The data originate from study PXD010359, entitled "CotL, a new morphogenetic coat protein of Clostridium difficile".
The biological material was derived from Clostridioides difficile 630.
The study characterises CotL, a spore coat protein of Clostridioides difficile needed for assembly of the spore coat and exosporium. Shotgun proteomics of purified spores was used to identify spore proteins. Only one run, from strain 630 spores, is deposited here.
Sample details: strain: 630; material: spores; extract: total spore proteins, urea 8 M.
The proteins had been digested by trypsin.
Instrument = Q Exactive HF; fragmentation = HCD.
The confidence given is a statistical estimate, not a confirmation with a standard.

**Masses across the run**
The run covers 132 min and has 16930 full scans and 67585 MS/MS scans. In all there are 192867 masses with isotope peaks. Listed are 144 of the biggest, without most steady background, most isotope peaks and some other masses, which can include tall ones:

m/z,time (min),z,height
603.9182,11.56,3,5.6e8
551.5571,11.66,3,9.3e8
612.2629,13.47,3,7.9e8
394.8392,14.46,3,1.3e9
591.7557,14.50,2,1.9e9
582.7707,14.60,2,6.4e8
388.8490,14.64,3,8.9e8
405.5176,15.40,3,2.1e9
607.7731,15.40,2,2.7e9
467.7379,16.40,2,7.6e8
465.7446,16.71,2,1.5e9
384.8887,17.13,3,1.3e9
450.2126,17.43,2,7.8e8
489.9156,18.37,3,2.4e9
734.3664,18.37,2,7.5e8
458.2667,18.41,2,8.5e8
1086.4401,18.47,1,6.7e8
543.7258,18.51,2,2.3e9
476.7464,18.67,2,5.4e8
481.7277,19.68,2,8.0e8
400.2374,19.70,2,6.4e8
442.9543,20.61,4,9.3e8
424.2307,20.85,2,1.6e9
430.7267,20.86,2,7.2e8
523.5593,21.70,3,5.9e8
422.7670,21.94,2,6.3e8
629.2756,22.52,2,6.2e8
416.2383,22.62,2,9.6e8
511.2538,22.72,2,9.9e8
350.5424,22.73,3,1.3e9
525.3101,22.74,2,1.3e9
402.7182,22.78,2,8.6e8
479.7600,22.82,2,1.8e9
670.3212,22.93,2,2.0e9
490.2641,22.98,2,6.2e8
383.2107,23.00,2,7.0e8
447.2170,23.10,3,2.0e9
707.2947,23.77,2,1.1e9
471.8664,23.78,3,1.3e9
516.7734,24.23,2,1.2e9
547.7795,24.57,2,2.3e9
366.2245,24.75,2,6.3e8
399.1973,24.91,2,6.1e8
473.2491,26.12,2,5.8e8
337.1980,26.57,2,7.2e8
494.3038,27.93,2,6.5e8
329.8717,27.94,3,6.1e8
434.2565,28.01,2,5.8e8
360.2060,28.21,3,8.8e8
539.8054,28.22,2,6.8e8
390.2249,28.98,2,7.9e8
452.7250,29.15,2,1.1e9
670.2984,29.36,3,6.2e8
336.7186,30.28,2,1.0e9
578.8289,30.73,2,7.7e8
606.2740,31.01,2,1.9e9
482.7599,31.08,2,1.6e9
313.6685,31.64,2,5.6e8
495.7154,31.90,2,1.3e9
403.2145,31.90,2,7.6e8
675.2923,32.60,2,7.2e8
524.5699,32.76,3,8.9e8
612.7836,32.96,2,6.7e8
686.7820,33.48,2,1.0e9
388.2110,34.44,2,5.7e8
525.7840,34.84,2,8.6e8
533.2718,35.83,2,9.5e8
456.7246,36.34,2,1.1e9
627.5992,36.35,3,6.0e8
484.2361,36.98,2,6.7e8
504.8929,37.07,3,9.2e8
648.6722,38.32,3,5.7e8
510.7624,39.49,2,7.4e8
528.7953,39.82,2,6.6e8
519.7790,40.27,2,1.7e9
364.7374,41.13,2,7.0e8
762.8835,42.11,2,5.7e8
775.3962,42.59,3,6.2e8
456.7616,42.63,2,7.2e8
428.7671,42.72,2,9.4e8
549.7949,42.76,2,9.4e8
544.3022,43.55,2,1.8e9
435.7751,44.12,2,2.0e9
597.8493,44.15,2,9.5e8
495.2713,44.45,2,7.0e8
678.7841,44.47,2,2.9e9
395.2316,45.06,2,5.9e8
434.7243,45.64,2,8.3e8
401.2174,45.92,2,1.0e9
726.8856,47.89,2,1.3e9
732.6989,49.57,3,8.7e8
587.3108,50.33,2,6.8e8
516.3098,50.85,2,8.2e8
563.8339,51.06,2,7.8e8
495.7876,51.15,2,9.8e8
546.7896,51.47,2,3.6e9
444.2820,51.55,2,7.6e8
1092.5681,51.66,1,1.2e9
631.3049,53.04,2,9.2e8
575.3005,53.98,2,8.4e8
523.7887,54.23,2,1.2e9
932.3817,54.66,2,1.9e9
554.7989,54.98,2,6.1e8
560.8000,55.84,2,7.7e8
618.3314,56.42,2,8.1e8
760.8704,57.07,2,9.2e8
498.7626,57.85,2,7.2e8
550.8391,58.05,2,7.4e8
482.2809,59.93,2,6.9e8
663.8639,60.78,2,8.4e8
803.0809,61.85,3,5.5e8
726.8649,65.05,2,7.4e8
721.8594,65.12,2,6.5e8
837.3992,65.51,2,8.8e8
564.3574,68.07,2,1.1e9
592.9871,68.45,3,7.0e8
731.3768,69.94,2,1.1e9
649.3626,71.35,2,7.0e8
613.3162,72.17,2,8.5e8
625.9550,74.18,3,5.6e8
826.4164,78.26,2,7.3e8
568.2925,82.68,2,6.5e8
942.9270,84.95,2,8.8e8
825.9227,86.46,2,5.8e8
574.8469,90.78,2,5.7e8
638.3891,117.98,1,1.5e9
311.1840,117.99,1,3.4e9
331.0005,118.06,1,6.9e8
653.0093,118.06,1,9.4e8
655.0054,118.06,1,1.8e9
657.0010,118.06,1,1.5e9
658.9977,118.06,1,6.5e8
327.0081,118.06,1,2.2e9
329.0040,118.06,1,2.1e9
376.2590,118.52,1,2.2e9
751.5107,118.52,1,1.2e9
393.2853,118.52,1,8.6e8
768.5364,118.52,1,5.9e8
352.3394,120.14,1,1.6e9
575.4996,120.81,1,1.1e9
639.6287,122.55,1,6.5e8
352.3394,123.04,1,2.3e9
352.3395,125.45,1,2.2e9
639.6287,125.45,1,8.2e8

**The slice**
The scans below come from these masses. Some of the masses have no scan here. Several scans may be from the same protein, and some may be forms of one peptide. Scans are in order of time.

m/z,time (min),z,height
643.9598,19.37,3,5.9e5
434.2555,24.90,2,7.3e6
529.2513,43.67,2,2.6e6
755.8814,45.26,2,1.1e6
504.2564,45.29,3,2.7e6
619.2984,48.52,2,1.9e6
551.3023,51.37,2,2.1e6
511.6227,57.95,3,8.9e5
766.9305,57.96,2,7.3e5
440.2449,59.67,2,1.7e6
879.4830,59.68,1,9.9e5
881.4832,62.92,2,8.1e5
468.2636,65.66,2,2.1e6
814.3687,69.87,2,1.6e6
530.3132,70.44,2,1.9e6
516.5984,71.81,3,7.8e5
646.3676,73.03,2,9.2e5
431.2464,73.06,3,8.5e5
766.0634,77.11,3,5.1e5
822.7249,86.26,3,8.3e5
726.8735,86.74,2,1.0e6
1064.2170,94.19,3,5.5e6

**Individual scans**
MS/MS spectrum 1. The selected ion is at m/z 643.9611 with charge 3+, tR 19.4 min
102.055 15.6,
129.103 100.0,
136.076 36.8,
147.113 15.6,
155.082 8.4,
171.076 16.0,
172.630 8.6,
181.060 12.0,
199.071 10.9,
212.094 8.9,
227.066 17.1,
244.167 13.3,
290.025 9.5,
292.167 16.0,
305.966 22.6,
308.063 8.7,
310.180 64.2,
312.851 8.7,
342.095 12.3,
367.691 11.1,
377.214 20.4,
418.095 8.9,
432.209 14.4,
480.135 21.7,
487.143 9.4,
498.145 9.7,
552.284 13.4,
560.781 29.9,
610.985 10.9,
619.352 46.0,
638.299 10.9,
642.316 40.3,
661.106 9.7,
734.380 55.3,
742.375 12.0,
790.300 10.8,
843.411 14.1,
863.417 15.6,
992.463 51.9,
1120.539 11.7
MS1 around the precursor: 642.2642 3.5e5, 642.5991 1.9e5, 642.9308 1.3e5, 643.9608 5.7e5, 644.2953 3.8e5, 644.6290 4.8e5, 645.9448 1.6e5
Fragment assignments:
102.055 a1
136.076 imm. Y
227.066 b2-H2O
292.167 YK internal
310.180 y5++
342.095 b3-H2O
367.691 y6++
377.214 y3
432.209 y7++
560.781 y9++
619.352 y5
642.316 y10++
734.380 y6
742.375 y12++
843.411 y14++
863.417 y7
992.463 y8
1120.539 y9
Candidates:
1) EDDSSLYKEEN(deam)NKTTR, very high
Protein: Germination-specific N-acetylmuramoyl-L-alanine amidase, Autolysin (cwlD, Q18CJ4)

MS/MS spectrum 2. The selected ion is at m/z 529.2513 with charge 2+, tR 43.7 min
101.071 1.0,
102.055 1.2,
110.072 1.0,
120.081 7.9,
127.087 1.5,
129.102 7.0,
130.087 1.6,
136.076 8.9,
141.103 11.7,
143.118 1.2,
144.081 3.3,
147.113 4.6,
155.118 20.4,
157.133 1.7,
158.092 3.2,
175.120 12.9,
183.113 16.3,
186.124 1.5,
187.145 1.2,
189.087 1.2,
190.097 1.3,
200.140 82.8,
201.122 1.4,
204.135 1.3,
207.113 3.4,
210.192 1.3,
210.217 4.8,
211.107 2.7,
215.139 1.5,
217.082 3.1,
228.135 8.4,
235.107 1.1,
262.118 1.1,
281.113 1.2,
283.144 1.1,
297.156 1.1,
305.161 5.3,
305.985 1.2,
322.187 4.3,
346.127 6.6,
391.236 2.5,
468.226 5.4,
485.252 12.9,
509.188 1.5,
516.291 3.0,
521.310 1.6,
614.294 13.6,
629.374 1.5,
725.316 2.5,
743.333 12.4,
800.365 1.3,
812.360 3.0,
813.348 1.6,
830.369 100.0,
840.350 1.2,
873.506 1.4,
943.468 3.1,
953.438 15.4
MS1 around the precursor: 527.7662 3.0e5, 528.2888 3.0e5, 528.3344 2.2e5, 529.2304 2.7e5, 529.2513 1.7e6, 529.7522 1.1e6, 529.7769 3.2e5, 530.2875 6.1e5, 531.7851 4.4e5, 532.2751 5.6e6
Fragment assignments:
102.055 imm. E
120.081 imm. F
136.076 imm. Y
158.092 y1-NH3
175.120 y1
183.113 IS-H2O internal
189.087 SE-CO internal
200.140 a2
201.122 IS internal
211.107 b2-NH3
217.082 SE internal
228.135 b2
297.156 b3-H2O
305.161 y2-NH3
322.187 y2
346.127 SEE internal
468.226 y3-NH3
485.252 y3
509.188 SEEY internal
614.294 y4
725.316 y5-H2O
743.333 y5
812.360 y6-H2O
813.348 y6-NH3
830.369 y6
Candidates:
1) NISEEYFR, very high
Protein: Oxidoreductase (CD630_30180, Q184K9)

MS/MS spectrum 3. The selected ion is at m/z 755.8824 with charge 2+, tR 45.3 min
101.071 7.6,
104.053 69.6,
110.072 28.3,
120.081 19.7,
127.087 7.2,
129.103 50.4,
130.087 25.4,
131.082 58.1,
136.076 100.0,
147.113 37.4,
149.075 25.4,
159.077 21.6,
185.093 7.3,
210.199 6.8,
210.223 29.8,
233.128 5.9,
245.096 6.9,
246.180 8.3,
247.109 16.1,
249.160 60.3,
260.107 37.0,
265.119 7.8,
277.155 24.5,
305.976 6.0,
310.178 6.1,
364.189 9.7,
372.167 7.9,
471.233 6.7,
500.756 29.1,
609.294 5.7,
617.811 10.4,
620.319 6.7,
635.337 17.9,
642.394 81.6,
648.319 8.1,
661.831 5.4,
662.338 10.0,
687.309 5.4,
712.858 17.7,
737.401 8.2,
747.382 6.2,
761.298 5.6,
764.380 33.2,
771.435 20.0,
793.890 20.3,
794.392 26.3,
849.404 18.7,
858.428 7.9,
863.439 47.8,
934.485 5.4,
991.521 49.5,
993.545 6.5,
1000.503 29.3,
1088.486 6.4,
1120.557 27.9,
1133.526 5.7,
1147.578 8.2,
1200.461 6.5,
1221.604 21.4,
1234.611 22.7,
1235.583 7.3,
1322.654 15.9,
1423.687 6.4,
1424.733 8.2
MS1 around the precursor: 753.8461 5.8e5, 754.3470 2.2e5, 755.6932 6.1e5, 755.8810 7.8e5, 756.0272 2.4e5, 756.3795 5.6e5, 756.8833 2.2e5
Fragment assignments:
110.072 imm. H
120.081 imm. F
129.103 y1-H2O
130.087 y1-NH3
136.076 imm. Y
147.113 y1
246.180 y2
249.160 a2
277.155 b2
364.189 b3
372.167 SFH internal
471.233 SFHV internal
500.756 y9++
609.294 y11-NH3++
617.811 y11++
620.319 a5
635.337 y6
648.319 b5
747.382 b6
764.380 y7
863.439 y8
1000.503 y9
1133.526 b10-H2O
1147.578 y10
1234.611 y11
Candidates:
1) YISFHVESSTNVK, very high
Protein: Ribulose-phosphate 3-epimerase (rpe, Q185J4)

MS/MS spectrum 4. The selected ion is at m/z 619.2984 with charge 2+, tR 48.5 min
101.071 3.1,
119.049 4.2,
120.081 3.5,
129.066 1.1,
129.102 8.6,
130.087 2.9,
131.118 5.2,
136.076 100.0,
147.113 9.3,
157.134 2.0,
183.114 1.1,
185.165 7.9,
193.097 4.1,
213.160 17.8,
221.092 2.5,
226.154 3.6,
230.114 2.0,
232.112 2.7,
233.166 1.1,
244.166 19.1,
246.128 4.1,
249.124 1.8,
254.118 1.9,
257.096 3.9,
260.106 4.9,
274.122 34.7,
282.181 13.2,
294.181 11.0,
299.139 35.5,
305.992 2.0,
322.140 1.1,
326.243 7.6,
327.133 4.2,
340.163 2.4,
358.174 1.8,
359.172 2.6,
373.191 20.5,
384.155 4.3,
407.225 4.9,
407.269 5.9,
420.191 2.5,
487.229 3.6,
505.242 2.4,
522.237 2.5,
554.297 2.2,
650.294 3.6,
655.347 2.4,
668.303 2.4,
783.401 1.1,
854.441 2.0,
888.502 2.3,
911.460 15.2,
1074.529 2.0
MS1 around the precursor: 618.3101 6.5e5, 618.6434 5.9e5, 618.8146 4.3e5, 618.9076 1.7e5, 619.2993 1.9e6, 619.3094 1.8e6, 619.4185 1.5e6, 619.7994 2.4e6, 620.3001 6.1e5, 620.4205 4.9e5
Fragment assignments:
101.071 imm. Q
120.081 imm. F
129.066 GA internal
129.102 y1-H2O
130.087 y1-NH3
136.076 imm. Y
147.113 y1
193.097 YG-CO internal
221.092 YG internal
226.154 y2-H2O
230.114 QT internal
244.166 y2
249.124 TF internal
299.139 a2
327.133 b2
358.174 GAQT internal
384.155 b3
407.225 y3
420.191 YGAQ internal
554.297 y4
655.347 y5
783.401 y6
854.441 y7
911.460 y8
1074.529 y9
Candidates:
1) YYGAQTFYPK, very high
Protein: Germination-specific N-acetylmuramoyl-L-alanine amidase, Autolysin (cwlD, Q18CJ4)

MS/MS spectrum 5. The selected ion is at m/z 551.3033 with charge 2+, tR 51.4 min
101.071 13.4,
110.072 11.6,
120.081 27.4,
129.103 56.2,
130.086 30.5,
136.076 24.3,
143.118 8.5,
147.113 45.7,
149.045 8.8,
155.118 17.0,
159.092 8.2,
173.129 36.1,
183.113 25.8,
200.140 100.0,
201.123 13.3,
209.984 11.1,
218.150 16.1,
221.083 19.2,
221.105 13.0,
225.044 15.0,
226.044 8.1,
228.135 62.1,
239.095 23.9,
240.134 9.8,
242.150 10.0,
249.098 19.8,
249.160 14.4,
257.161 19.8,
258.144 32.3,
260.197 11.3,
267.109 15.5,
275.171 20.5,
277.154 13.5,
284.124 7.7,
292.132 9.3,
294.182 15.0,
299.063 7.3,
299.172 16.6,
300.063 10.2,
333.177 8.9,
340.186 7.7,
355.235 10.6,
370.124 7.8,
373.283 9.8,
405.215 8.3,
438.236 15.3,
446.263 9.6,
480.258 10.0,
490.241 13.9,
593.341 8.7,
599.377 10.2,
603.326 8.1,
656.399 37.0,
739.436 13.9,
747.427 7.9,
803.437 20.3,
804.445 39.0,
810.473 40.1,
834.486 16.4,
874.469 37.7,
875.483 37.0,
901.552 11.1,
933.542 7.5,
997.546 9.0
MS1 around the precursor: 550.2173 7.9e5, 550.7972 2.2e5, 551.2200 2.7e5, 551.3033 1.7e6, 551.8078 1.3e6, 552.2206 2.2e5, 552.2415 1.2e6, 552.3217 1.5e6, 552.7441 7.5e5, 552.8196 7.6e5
Fragment assignments:
129.103 y1-H2O
130.086 y1-NH3
147.113 y1
200.140 a2
228.135 b2
260.197 y2
284.124 GPE internal
299.172 b3
340.186 PEL internal
373.283 y3
599.377 y5
656.399 y6
739.436 y7-CH4SO
803.437 y7
810.473 y8-CH4SO
874.469 y8
Candidates:
1) NLAM(ox)GPELLK, very high
Protein: Ribulose-phosphate 3-epimerase (rpe, Q185J4)

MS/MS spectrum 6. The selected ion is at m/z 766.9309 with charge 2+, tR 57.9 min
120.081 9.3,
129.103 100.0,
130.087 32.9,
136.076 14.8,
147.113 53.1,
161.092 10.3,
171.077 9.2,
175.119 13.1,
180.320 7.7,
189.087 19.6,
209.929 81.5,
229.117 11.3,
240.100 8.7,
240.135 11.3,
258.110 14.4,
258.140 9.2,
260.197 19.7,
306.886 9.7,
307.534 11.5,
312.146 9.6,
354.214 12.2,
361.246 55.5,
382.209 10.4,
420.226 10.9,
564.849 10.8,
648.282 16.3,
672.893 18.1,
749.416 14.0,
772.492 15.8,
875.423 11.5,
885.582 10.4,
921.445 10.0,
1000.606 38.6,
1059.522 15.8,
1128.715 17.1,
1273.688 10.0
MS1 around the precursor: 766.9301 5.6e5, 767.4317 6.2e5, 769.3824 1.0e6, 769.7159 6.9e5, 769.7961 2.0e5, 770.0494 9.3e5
Fragment assignments:
129.103 y1-H2O
130.087 y1-NH3
147.113 y1
161.092 a2
171.077 b2-H2O
189.087 b2
229.117 DI internal
258.110 b3-H2O
260.197 y2
361.246 y3
564.849 y10++
648.282 b6
672.893 y12++
772.492 y7
875.423 b8
885.582 y8
1000.606 y9
1059.522 b10
1128.715 y10
1273.688 b12
Candidates:
1) STSEKDINLAITLK, very high
Protein: Germination-specific N-acetylmuramoyl-L-alanine amidase, Autolysin (cwlD, Q18CJ4)

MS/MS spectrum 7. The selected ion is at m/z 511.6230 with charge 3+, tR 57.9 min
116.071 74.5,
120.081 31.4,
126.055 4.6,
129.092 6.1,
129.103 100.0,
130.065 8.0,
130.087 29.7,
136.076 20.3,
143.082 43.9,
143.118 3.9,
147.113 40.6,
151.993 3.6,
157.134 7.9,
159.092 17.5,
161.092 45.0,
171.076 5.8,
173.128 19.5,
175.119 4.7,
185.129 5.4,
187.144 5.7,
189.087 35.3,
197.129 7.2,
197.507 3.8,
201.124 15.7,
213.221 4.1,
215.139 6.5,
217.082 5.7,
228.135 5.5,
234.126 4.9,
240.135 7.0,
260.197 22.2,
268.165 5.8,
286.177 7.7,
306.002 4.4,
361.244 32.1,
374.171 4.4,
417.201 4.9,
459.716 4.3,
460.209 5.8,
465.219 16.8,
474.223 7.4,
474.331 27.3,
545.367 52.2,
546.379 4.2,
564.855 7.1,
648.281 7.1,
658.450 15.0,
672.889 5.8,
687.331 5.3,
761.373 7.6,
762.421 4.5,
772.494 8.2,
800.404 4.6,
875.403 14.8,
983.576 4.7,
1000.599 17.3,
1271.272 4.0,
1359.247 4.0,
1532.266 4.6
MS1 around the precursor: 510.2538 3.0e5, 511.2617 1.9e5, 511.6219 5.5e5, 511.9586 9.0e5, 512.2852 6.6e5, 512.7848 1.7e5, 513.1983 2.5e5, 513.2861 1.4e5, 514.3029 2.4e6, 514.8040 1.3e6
The same neutral mass as scan 6, at another charge and at about the same time. Recurring here: scan 6's b8, y1, y2, y3, y7, y9, y10++ and y12++.
Fragment assignments:
129.103 y1-H2O
130.087 y1-NH3
147.113 y1
157.134 LA-CO internal
161.092 a2
171.076 b2-H2O
185.129 LA internal
187.144 IT-CO internal
189.087 b2
197.129 IT-H2O internal
215.139 IT internal
217.082 SE internal
228.135 IN internal
260.197 y2
268.165 AIT-H2O internal
286.177 AIT internal
361.244 y3
474.331 y4
545.367 y5
564.855 y10++
648.281 b6
658.450 y6
672.889 y12++
761.373 b7
772.494 y7
875.403 b8
983.576 y9-NH3
1000.599 y9
Candidates:
1) STSEKDINLAITLK, very high
Protein: Germination-specific N-acetylmuramoyl-L-alanine amidase, Autolysin (cwlD, Q18CJ4)

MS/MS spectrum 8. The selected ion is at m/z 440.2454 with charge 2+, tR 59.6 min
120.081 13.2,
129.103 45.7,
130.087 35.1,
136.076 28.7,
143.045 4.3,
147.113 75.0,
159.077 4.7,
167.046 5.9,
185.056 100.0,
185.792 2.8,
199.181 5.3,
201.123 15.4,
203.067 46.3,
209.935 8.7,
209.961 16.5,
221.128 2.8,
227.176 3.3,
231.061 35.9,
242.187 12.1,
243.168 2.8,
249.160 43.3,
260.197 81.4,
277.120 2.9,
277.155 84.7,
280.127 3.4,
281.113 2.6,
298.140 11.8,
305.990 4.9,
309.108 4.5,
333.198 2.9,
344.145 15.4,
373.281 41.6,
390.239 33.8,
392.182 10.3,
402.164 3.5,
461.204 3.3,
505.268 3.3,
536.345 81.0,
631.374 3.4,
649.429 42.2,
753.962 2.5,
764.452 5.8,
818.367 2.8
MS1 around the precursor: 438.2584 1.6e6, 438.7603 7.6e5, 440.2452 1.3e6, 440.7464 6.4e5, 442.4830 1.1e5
Fragment assignments:
129.103 y1-H2O
130.087 y1-NH3
136.076 imm. Y
147.113 y1
199.181 LL-CO internal
203.067 a2
227.176 LL internal
231.061 b2
242.187 y2-H2O
243.168 y2-NH3
249.160 IY-CO internal
260.197 y2
277.155 IY internal
344.145 b3
373.281 y3
390.239 IYL internal
392.182 DIY internal
505.268 DIYL internal
536.345 y4
649.429 y5
764.452 y6
Candidates:
1) DDIYLLK, very high
Protein: Germination-specific N-acetylmuramoyl-L-alanine amidase, Autolysin (cwlD, Q18CJ4)

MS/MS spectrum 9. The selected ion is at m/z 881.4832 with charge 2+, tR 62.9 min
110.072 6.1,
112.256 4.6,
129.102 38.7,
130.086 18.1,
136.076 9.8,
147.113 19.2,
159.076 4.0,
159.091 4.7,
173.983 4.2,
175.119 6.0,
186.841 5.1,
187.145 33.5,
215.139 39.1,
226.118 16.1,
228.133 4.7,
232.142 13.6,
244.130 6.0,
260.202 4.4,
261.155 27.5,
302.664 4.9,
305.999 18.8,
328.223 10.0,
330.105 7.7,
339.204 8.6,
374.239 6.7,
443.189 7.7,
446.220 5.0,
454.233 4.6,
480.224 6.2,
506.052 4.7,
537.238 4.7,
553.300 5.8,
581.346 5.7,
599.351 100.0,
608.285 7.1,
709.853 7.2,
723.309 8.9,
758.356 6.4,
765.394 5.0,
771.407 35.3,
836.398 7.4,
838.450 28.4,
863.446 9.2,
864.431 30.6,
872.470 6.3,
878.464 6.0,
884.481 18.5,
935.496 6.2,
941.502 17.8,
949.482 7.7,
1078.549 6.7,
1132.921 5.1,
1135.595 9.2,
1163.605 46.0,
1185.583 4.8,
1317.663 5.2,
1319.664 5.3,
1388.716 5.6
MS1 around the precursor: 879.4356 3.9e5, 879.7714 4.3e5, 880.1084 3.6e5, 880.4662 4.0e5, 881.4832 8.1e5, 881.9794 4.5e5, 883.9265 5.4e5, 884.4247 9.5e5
Fragment assignments:
110.072 imm. H
129.102 y1-H2O
130.086 y1-NH3
147.113 y1
187.145 a2
215.139 b2
226.118 PGA internal
228.133 LN internal
244.130 y2-NH3
261.155 y2
328.223 b3
339.204 PGAL internal
374.239 y3
599.351 y6
872.470 precursor-H2O++
878.464 b9
884.481 y9
935.496 b10
941.502 y10
1135.595 y12
1163.605 b12
1388.716 b15
Candidates:
1) TIILDAGHGGIDPGALNK, high
Protein: Germination-specific N-acetylmuramoyl-L-alanine amidase, Autolysin (cwlD, Q18CJ4)

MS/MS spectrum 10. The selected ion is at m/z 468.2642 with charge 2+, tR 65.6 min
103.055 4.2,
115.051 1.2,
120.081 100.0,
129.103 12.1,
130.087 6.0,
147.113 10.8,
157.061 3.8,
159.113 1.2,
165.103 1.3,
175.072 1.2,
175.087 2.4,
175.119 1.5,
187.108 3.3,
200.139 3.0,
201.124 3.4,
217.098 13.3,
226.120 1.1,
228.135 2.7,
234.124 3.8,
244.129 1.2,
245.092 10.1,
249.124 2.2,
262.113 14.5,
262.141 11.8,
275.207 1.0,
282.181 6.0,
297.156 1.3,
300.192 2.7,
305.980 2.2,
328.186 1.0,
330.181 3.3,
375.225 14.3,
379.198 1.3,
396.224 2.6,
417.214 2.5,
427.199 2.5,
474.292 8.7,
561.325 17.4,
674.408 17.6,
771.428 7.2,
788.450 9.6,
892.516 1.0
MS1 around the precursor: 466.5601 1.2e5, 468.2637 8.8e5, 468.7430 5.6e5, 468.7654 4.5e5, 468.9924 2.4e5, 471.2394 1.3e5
Fragment assignments:
120.081 imm. F
129.103 y1-H2O
130.087 y1-NH3
147.113 y1
159.113 SV-CO internal
187.108 SV internal
200.139 NL-CO internal
201.124 LS internal
228.135 NL internal
234.124 a2
244.129 y2-H2O
245.092 b2-NH3
262.141 y2
282.181 LSV-H2O internal
300.192 LSV internal
328.186 VLD internal
375.225 y3
474.292 y4
561.325 y5
674.408 y6
771.428 y7-NH3
788.450 y7
Candidates:
1) FNLSVLDK, very high
Protein: Ribulose-phosphate 3-epimerase (rpe, Q185J4)

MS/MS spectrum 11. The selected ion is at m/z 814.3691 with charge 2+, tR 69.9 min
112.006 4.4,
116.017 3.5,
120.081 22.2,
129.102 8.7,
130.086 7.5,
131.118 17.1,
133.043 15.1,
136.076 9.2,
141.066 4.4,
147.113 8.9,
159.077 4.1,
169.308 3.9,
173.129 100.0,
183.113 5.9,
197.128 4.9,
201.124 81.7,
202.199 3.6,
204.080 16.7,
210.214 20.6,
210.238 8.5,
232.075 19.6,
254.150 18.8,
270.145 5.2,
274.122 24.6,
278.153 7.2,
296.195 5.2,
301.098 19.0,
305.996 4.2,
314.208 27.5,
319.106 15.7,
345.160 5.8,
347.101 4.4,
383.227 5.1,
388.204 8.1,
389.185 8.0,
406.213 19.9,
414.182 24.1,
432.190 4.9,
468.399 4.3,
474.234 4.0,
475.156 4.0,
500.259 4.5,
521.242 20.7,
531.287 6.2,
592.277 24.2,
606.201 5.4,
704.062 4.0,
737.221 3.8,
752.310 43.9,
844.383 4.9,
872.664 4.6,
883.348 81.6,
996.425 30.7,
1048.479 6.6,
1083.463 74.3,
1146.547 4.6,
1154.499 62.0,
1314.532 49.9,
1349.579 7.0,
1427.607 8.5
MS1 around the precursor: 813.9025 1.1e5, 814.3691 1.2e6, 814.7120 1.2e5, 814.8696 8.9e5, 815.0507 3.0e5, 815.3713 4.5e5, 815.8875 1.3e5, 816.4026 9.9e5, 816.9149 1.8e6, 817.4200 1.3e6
Fragment assignments:
129.102 y1-H2O
130.086 y1-NH3
133.043 imm. C(cam)
141.066 AS-H2O internal
147.113 y1
159.077 AS internal
173.129 a2
183.113 b2-H2O
201.124 b2
204.080 C(cam)A-CO internal
232.075 C(cam)A internal
274.122 IC(cam) internal
278.153 y2
296.195 b3-H2O
301.098 C(cam)AS-H2O internal
314.208 b3
319.106 C(cam)AS internal
345.160 IC(cam)A internal
347.101 C(cam)AD internal
388.204 y3-H2O
389.185 y3-NH3
406.213 y3
432.190 IC(cam)AS internal
474.234 b4
521.242 y4
592.277 y5
752.310 y6
883.348 y7
996.425 y8
1083.463 y9
1154.499 y10
1314.532 y11
1427.607 y12
Candidates:
1) SIIC(cam)ASIMC(cam)ADQMK, very high
Protein: Ribulose-phosphate 3-epimerase (rpe, Q185J4)

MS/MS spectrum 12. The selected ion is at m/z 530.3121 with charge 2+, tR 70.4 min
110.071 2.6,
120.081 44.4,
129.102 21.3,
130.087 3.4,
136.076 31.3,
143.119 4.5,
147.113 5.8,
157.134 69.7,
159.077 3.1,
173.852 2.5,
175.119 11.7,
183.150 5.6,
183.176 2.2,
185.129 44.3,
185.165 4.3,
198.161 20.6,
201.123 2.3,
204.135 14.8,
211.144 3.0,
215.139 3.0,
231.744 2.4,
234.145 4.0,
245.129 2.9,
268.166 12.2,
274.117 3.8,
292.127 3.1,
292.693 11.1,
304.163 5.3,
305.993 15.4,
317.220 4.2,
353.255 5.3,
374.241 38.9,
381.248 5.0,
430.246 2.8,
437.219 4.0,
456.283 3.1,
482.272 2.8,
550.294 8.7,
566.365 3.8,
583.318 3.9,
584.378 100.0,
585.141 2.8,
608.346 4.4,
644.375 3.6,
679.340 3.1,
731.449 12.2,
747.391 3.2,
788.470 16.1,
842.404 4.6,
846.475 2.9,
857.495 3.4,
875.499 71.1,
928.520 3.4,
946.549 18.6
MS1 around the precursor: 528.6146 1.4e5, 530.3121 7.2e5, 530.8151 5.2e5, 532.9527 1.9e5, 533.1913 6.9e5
Fragment assignments:
120.081 imm. F
129.102 y1-H2O
130.087 y1-NH3
147.113 y1
157.134 a2
159.077 AS internal
183.150 PI-CO internal
185.129 b2
204.135 y2
211.144 PI internal
245.129 FP internal
268.166 PIG internal
274.117 SGF-H2O internal
292.127 SGF internal
292.693 y6++
317.220 y3
374.241 y4
381.248 PIGL internal
584.378 y6
731.449 y7
788.470 y8
857.495 y9-H2O
875.499 y9
928.520 y10-H2O
Candidates:
1) LASGFPIGLGK, very high
Protein: Oxidoreductase (CD630_30180, Q184K9)

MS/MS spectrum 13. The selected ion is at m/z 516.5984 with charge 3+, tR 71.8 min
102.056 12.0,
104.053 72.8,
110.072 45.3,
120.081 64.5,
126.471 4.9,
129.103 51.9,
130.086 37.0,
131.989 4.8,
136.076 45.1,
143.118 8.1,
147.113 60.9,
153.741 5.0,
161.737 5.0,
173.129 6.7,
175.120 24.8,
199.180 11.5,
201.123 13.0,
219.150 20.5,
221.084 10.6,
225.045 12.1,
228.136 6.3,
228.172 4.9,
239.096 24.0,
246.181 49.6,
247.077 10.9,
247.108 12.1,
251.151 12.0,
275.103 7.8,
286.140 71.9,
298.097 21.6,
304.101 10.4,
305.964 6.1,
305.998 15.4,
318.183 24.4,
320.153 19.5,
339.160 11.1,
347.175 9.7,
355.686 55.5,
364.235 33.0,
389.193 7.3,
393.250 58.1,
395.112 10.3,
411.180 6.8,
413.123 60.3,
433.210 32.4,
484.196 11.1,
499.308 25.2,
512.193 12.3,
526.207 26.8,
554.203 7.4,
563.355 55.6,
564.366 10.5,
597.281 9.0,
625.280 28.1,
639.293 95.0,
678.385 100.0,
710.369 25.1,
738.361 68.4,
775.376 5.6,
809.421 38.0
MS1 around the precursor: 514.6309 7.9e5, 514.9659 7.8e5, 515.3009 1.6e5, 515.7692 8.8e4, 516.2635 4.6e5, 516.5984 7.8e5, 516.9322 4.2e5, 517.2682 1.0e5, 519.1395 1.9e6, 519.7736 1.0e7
Fragment assignments:
104.053 imm. M
110.072 imm. H
120.081 imm. F
129.103 y1-H2O
130.086 y1-NH3
147.113 y1
199.180 a2
228.172 y2-H2O
246.181 y2
247.077 MD internal
251.151 LH internal
286.140 DGI internal
298.097 HC(cam) internal
318.183 GIF internal
320.153 b5++
364.235 b3
393.250 y3
411.180 LHC(cam) internal
413.123 HC(cam)D internal
433.210 DGIF internal
512.193 HC(cam)DV internal
526.207 LHC(cam)D internal
563.355 y5
639.293 b5
678.385 y6
710.369 a6
738.361 b6
809.421 y7
Candidates:
1) LLHC(cam)DVMDGIFVK at M+1, very high
Protein: Ribulose-phosphate 3-epimerase (rpe, Q185J4)

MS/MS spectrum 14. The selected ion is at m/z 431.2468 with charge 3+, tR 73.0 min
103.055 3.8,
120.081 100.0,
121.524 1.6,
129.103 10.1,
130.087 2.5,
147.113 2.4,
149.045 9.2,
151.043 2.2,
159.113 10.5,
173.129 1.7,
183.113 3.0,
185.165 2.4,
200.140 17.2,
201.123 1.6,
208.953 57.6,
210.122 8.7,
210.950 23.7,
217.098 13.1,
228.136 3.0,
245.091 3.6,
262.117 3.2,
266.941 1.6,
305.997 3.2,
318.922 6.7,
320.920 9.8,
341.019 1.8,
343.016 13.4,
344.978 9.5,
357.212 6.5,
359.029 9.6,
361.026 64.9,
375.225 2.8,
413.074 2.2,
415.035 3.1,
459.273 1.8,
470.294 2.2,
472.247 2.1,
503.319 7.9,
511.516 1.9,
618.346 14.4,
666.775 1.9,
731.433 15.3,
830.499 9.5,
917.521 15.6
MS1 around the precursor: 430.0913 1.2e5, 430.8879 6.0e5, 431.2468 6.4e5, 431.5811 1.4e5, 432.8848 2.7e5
Compared with scan 10, this peptide measures about 356.20 Da heavier. The peaks in common include scan 10's y1 and y3. Shifted by that mass: scan 10's y2 to 618.346 (y5 here), y4 to 830.499 (y7 here).
Fragment assignments:
120.081 imm. F
129.103 y1-H2O
130.087 y1-NH3
147.113 y1
245.091 b2-NH3
262.117 b2
357.212 y3-H2O
375.225 y3
459.273 y8++
503.319 y4
618.346 y5
731.433 y6
830.499 y7
917.521 b8
Candidates:
1) FNLSVLDKLDK, very high
Protein: Ribulose-phosphate 3-epimerase (rpe, Q185J4)

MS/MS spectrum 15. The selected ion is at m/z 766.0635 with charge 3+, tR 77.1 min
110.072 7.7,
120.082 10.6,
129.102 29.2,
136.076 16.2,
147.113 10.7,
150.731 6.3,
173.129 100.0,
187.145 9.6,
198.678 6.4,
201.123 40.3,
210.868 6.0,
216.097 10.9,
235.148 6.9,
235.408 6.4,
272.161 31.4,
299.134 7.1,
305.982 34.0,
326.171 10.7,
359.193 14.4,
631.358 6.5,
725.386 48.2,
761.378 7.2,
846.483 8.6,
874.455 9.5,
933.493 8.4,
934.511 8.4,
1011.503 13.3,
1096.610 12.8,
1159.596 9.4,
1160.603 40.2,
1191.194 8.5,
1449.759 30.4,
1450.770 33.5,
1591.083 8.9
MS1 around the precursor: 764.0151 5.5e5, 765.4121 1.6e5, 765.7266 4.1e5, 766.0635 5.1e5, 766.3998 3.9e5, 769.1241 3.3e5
Fragment assignments:
110.072 imm. H
129.102 y1-H2O
147.113 y1
173.129 a2
201.123 b2
216.097 NT internal
326.171 PLD internal
359.193 y3
725.386 y13++
761.378 y7
874.455 y8
1011.503 y9
1449.759 y13
1450.770 y13 isotope
Candidates:
1) SISENTTIPLDIHLATETPDK at M+1, high
Protein: Ribulose-phosphate 3-epimerase (rpe, Q185J4)

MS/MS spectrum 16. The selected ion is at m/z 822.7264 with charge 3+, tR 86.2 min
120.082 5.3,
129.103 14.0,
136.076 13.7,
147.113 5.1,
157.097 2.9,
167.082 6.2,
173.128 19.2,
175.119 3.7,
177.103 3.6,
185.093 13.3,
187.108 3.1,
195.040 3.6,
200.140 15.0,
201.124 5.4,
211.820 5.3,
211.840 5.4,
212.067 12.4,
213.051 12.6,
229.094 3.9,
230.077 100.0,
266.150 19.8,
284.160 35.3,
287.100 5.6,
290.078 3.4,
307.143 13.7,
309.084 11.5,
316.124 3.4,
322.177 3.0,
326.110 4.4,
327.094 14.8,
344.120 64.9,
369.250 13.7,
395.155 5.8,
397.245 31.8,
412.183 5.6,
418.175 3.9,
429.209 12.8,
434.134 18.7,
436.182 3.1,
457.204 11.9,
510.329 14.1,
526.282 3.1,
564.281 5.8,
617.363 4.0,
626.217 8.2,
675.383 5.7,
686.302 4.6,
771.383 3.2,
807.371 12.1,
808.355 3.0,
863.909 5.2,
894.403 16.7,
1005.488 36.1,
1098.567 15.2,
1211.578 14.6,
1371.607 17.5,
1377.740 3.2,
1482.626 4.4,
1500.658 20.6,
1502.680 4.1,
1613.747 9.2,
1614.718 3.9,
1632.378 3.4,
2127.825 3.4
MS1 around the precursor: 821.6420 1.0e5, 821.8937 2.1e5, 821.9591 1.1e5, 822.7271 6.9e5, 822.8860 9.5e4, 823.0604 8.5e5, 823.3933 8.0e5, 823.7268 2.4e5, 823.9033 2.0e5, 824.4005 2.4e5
Fragment assignments:
120.082 imm. F
129.103 y1-H2O
147.113 y1
157.097 PS-CO internal
167.082 PS-H2O internal
173.128 LS-CO internal
185.093 PS internal
187.108 SV internal
201.124 LS internal
212.067 b2-H2O
213.051 b2-NH3
229.094 NN internal
230.077 b2
266.150 PSV-H2O internal
284.160 PSV internal
307.143 y2
316.124 a3
326.110 b3-H2O
327.094 b3-NH3
344.120 b3
397.245 IPSV internal
418.175 y3-H2O
429.209 a4
436.182 y3
457.204 b4
510.329 PSVLI internal
564.281 y4
686.302 y11++
807.371 y6
863.909 y14++
894.403 y7
1005.488 y17++
1211.578 y10
1371.607 y11
1482.626 y12-H2O
1500.658 y12
1613.747 y13
Candidates:
1) DNNIPSVLIEC(cam)GFLSNEKEC(cam)K, very high
Protein: Germination-specific N-acetylmuramoyl-L-alanine amidase, Autolysin (cwlD, Q18CJ4)

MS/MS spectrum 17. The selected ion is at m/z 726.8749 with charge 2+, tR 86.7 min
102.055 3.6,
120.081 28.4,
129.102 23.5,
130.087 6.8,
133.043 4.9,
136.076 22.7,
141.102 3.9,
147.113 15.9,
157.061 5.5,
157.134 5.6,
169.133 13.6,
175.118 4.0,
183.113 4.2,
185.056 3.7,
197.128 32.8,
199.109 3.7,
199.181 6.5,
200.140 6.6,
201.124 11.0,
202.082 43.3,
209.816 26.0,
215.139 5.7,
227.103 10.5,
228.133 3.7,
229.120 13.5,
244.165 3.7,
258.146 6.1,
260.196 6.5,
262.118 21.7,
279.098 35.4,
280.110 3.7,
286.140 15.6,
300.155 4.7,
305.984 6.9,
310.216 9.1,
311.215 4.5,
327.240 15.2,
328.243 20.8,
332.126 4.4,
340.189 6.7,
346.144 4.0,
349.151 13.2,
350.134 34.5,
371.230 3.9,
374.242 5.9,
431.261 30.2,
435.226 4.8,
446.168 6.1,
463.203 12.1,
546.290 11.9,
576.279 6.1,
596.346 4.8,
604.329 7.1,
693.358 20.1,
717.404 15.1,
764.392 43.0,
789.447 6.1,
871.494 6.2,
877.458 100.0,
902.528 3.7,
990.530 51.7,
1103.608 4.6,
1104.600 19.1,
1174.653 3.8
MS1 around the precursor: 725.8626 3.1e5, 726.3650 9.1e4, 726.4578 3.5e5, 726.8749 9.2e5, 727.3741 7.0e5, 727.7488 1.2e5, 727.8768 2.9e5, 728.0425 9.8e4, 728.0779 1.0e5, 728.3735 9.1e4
Fragment assignments:
133.043 imm. C(cam)
136.076 imm. Y
175.118 y1
279.098 b2
300.155 DAI internal
332.126 b3-H2O
350.134 b3
604.329 y5
717.404 y6
990.530 y8
1103.608 y9
1174.653 y10
Candidates:
1) YDAIIC(cam)LGC(cam)VIR, low
Protein: 6,7-dimethyl-8-ribityllumazine synthase (ribH, Q186Q5), if the peptide is right

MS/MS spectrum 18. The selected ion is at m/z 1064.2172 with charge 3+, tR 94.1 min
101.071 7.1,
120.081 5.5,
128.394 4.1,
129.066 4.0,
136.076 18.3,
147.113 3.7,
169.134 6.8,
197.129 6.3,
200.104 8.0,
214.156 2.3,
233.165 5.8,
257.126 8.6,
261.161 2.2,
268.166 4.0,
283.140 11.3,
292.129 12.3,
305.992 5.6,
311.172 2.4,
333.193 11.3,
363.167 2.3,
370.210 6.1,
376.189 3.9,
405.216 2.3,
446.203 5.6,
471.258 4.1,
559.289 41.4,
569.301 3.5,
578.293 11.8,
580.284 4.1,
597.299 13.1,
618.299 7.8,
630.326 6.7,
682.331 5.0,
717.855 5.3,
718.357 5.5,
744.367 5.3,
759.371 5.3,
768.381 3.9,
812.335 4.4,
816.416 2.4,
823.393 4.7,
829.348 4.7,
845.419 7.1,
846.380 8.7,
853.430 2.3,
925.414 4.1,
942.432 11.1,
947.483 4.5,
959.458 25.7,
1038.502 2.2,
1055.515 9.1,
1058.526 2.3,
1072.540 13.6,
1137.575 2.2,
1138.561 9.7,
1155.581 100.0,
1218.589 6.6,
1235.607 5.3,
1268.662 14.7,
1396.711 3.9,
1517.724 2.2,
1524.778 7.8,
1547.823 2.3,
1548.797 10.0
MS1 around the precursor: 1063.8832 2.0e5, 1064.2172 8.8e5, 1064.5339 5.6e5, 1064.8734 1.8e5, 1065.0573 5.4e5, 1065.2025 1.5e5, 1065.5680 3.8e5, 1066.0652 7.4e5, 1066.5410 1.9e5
Fragment assignments: nothing assigned
Candidates: unidentified

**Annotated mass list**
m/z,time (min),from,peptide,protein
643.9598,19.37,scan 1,EDDSSLYKEEN(deam)NKTTR,cwlD
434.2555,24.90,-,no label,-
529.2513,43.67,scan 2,NISEEYFR,Oxidoreductase (Q184K9)
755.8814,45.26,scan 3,YISFHVESSTNVK,rpe
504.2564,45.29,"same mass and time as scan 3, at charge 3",YISFHVESSTNVK,rpe
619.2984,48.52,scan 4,YYGAQTFYPK,cwlD
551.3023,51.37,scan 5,NLAM(ox)GPELLK,rpe
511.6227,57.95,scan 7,STSEKDINLAITLK,cwlD
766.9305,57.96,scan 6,STSEKDINLAITLK,cwlD
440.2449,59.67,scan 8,DDIYLLK,cwlD
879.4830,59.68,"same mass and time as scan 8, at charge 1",DDIYLLK,cwlD
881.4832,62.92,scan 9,TIILDAGHGGIDPGALNK,cwlD
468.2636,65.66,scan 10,FNLSVLDK,rpe
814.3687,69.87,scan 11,SIIC(cam)ASIMC(cam)ADQMK,rpe
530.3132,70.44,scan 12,LASGFPIGLGK,Oxidoreductase (Q184K9)
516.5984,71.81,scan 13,LLHC(cam)DVMDGIFVK at M+1,rpe
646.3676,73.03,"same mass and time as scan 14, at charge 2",FNLSVLDKLDK,rpe
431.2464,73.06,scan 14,FNLSVLDKLDK,rpe
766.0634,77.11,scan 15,SISENTTIPLDIHLATETPDK at M+1,rpe
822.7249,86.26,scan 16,DNNIPSVLIEC(cam)GFLSNEKEC(cam)K,cwlD
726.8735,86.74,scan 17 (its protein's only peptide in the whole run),YDAIIC(cam)LGC(cam)VIR (uncertain),"ribH, if the peptide is right (rests on one peptide)"
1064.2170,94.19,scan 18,no label,-

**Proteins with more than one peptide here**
- Scans 1, 4, 6, 7, 8, 9 and 16: 6 peptides of Germination-specific N-acetylmuramoyl-L-alanine amidase, Autolysin (cwlD, Q18CJ4). These scans cover residues 42-59, 62-75, 92-107, 142-151 and 183-210 of its 234 residues.
- Scans 2 and 12: 2 peptides of Oxidoreductase (CD630_30180, Q184K9). These scans cover residues 13-20 and 49-59 of its 155 residues.
- Scans 3, 5, 10, 11, 13, 14 and 15: 7 peptides of Ribulose-phosphate 3-epimerase (rpe, Q185J4). These scans cover residues 2-15, 30-73, 85-97 and 147-157 of its 221 residues.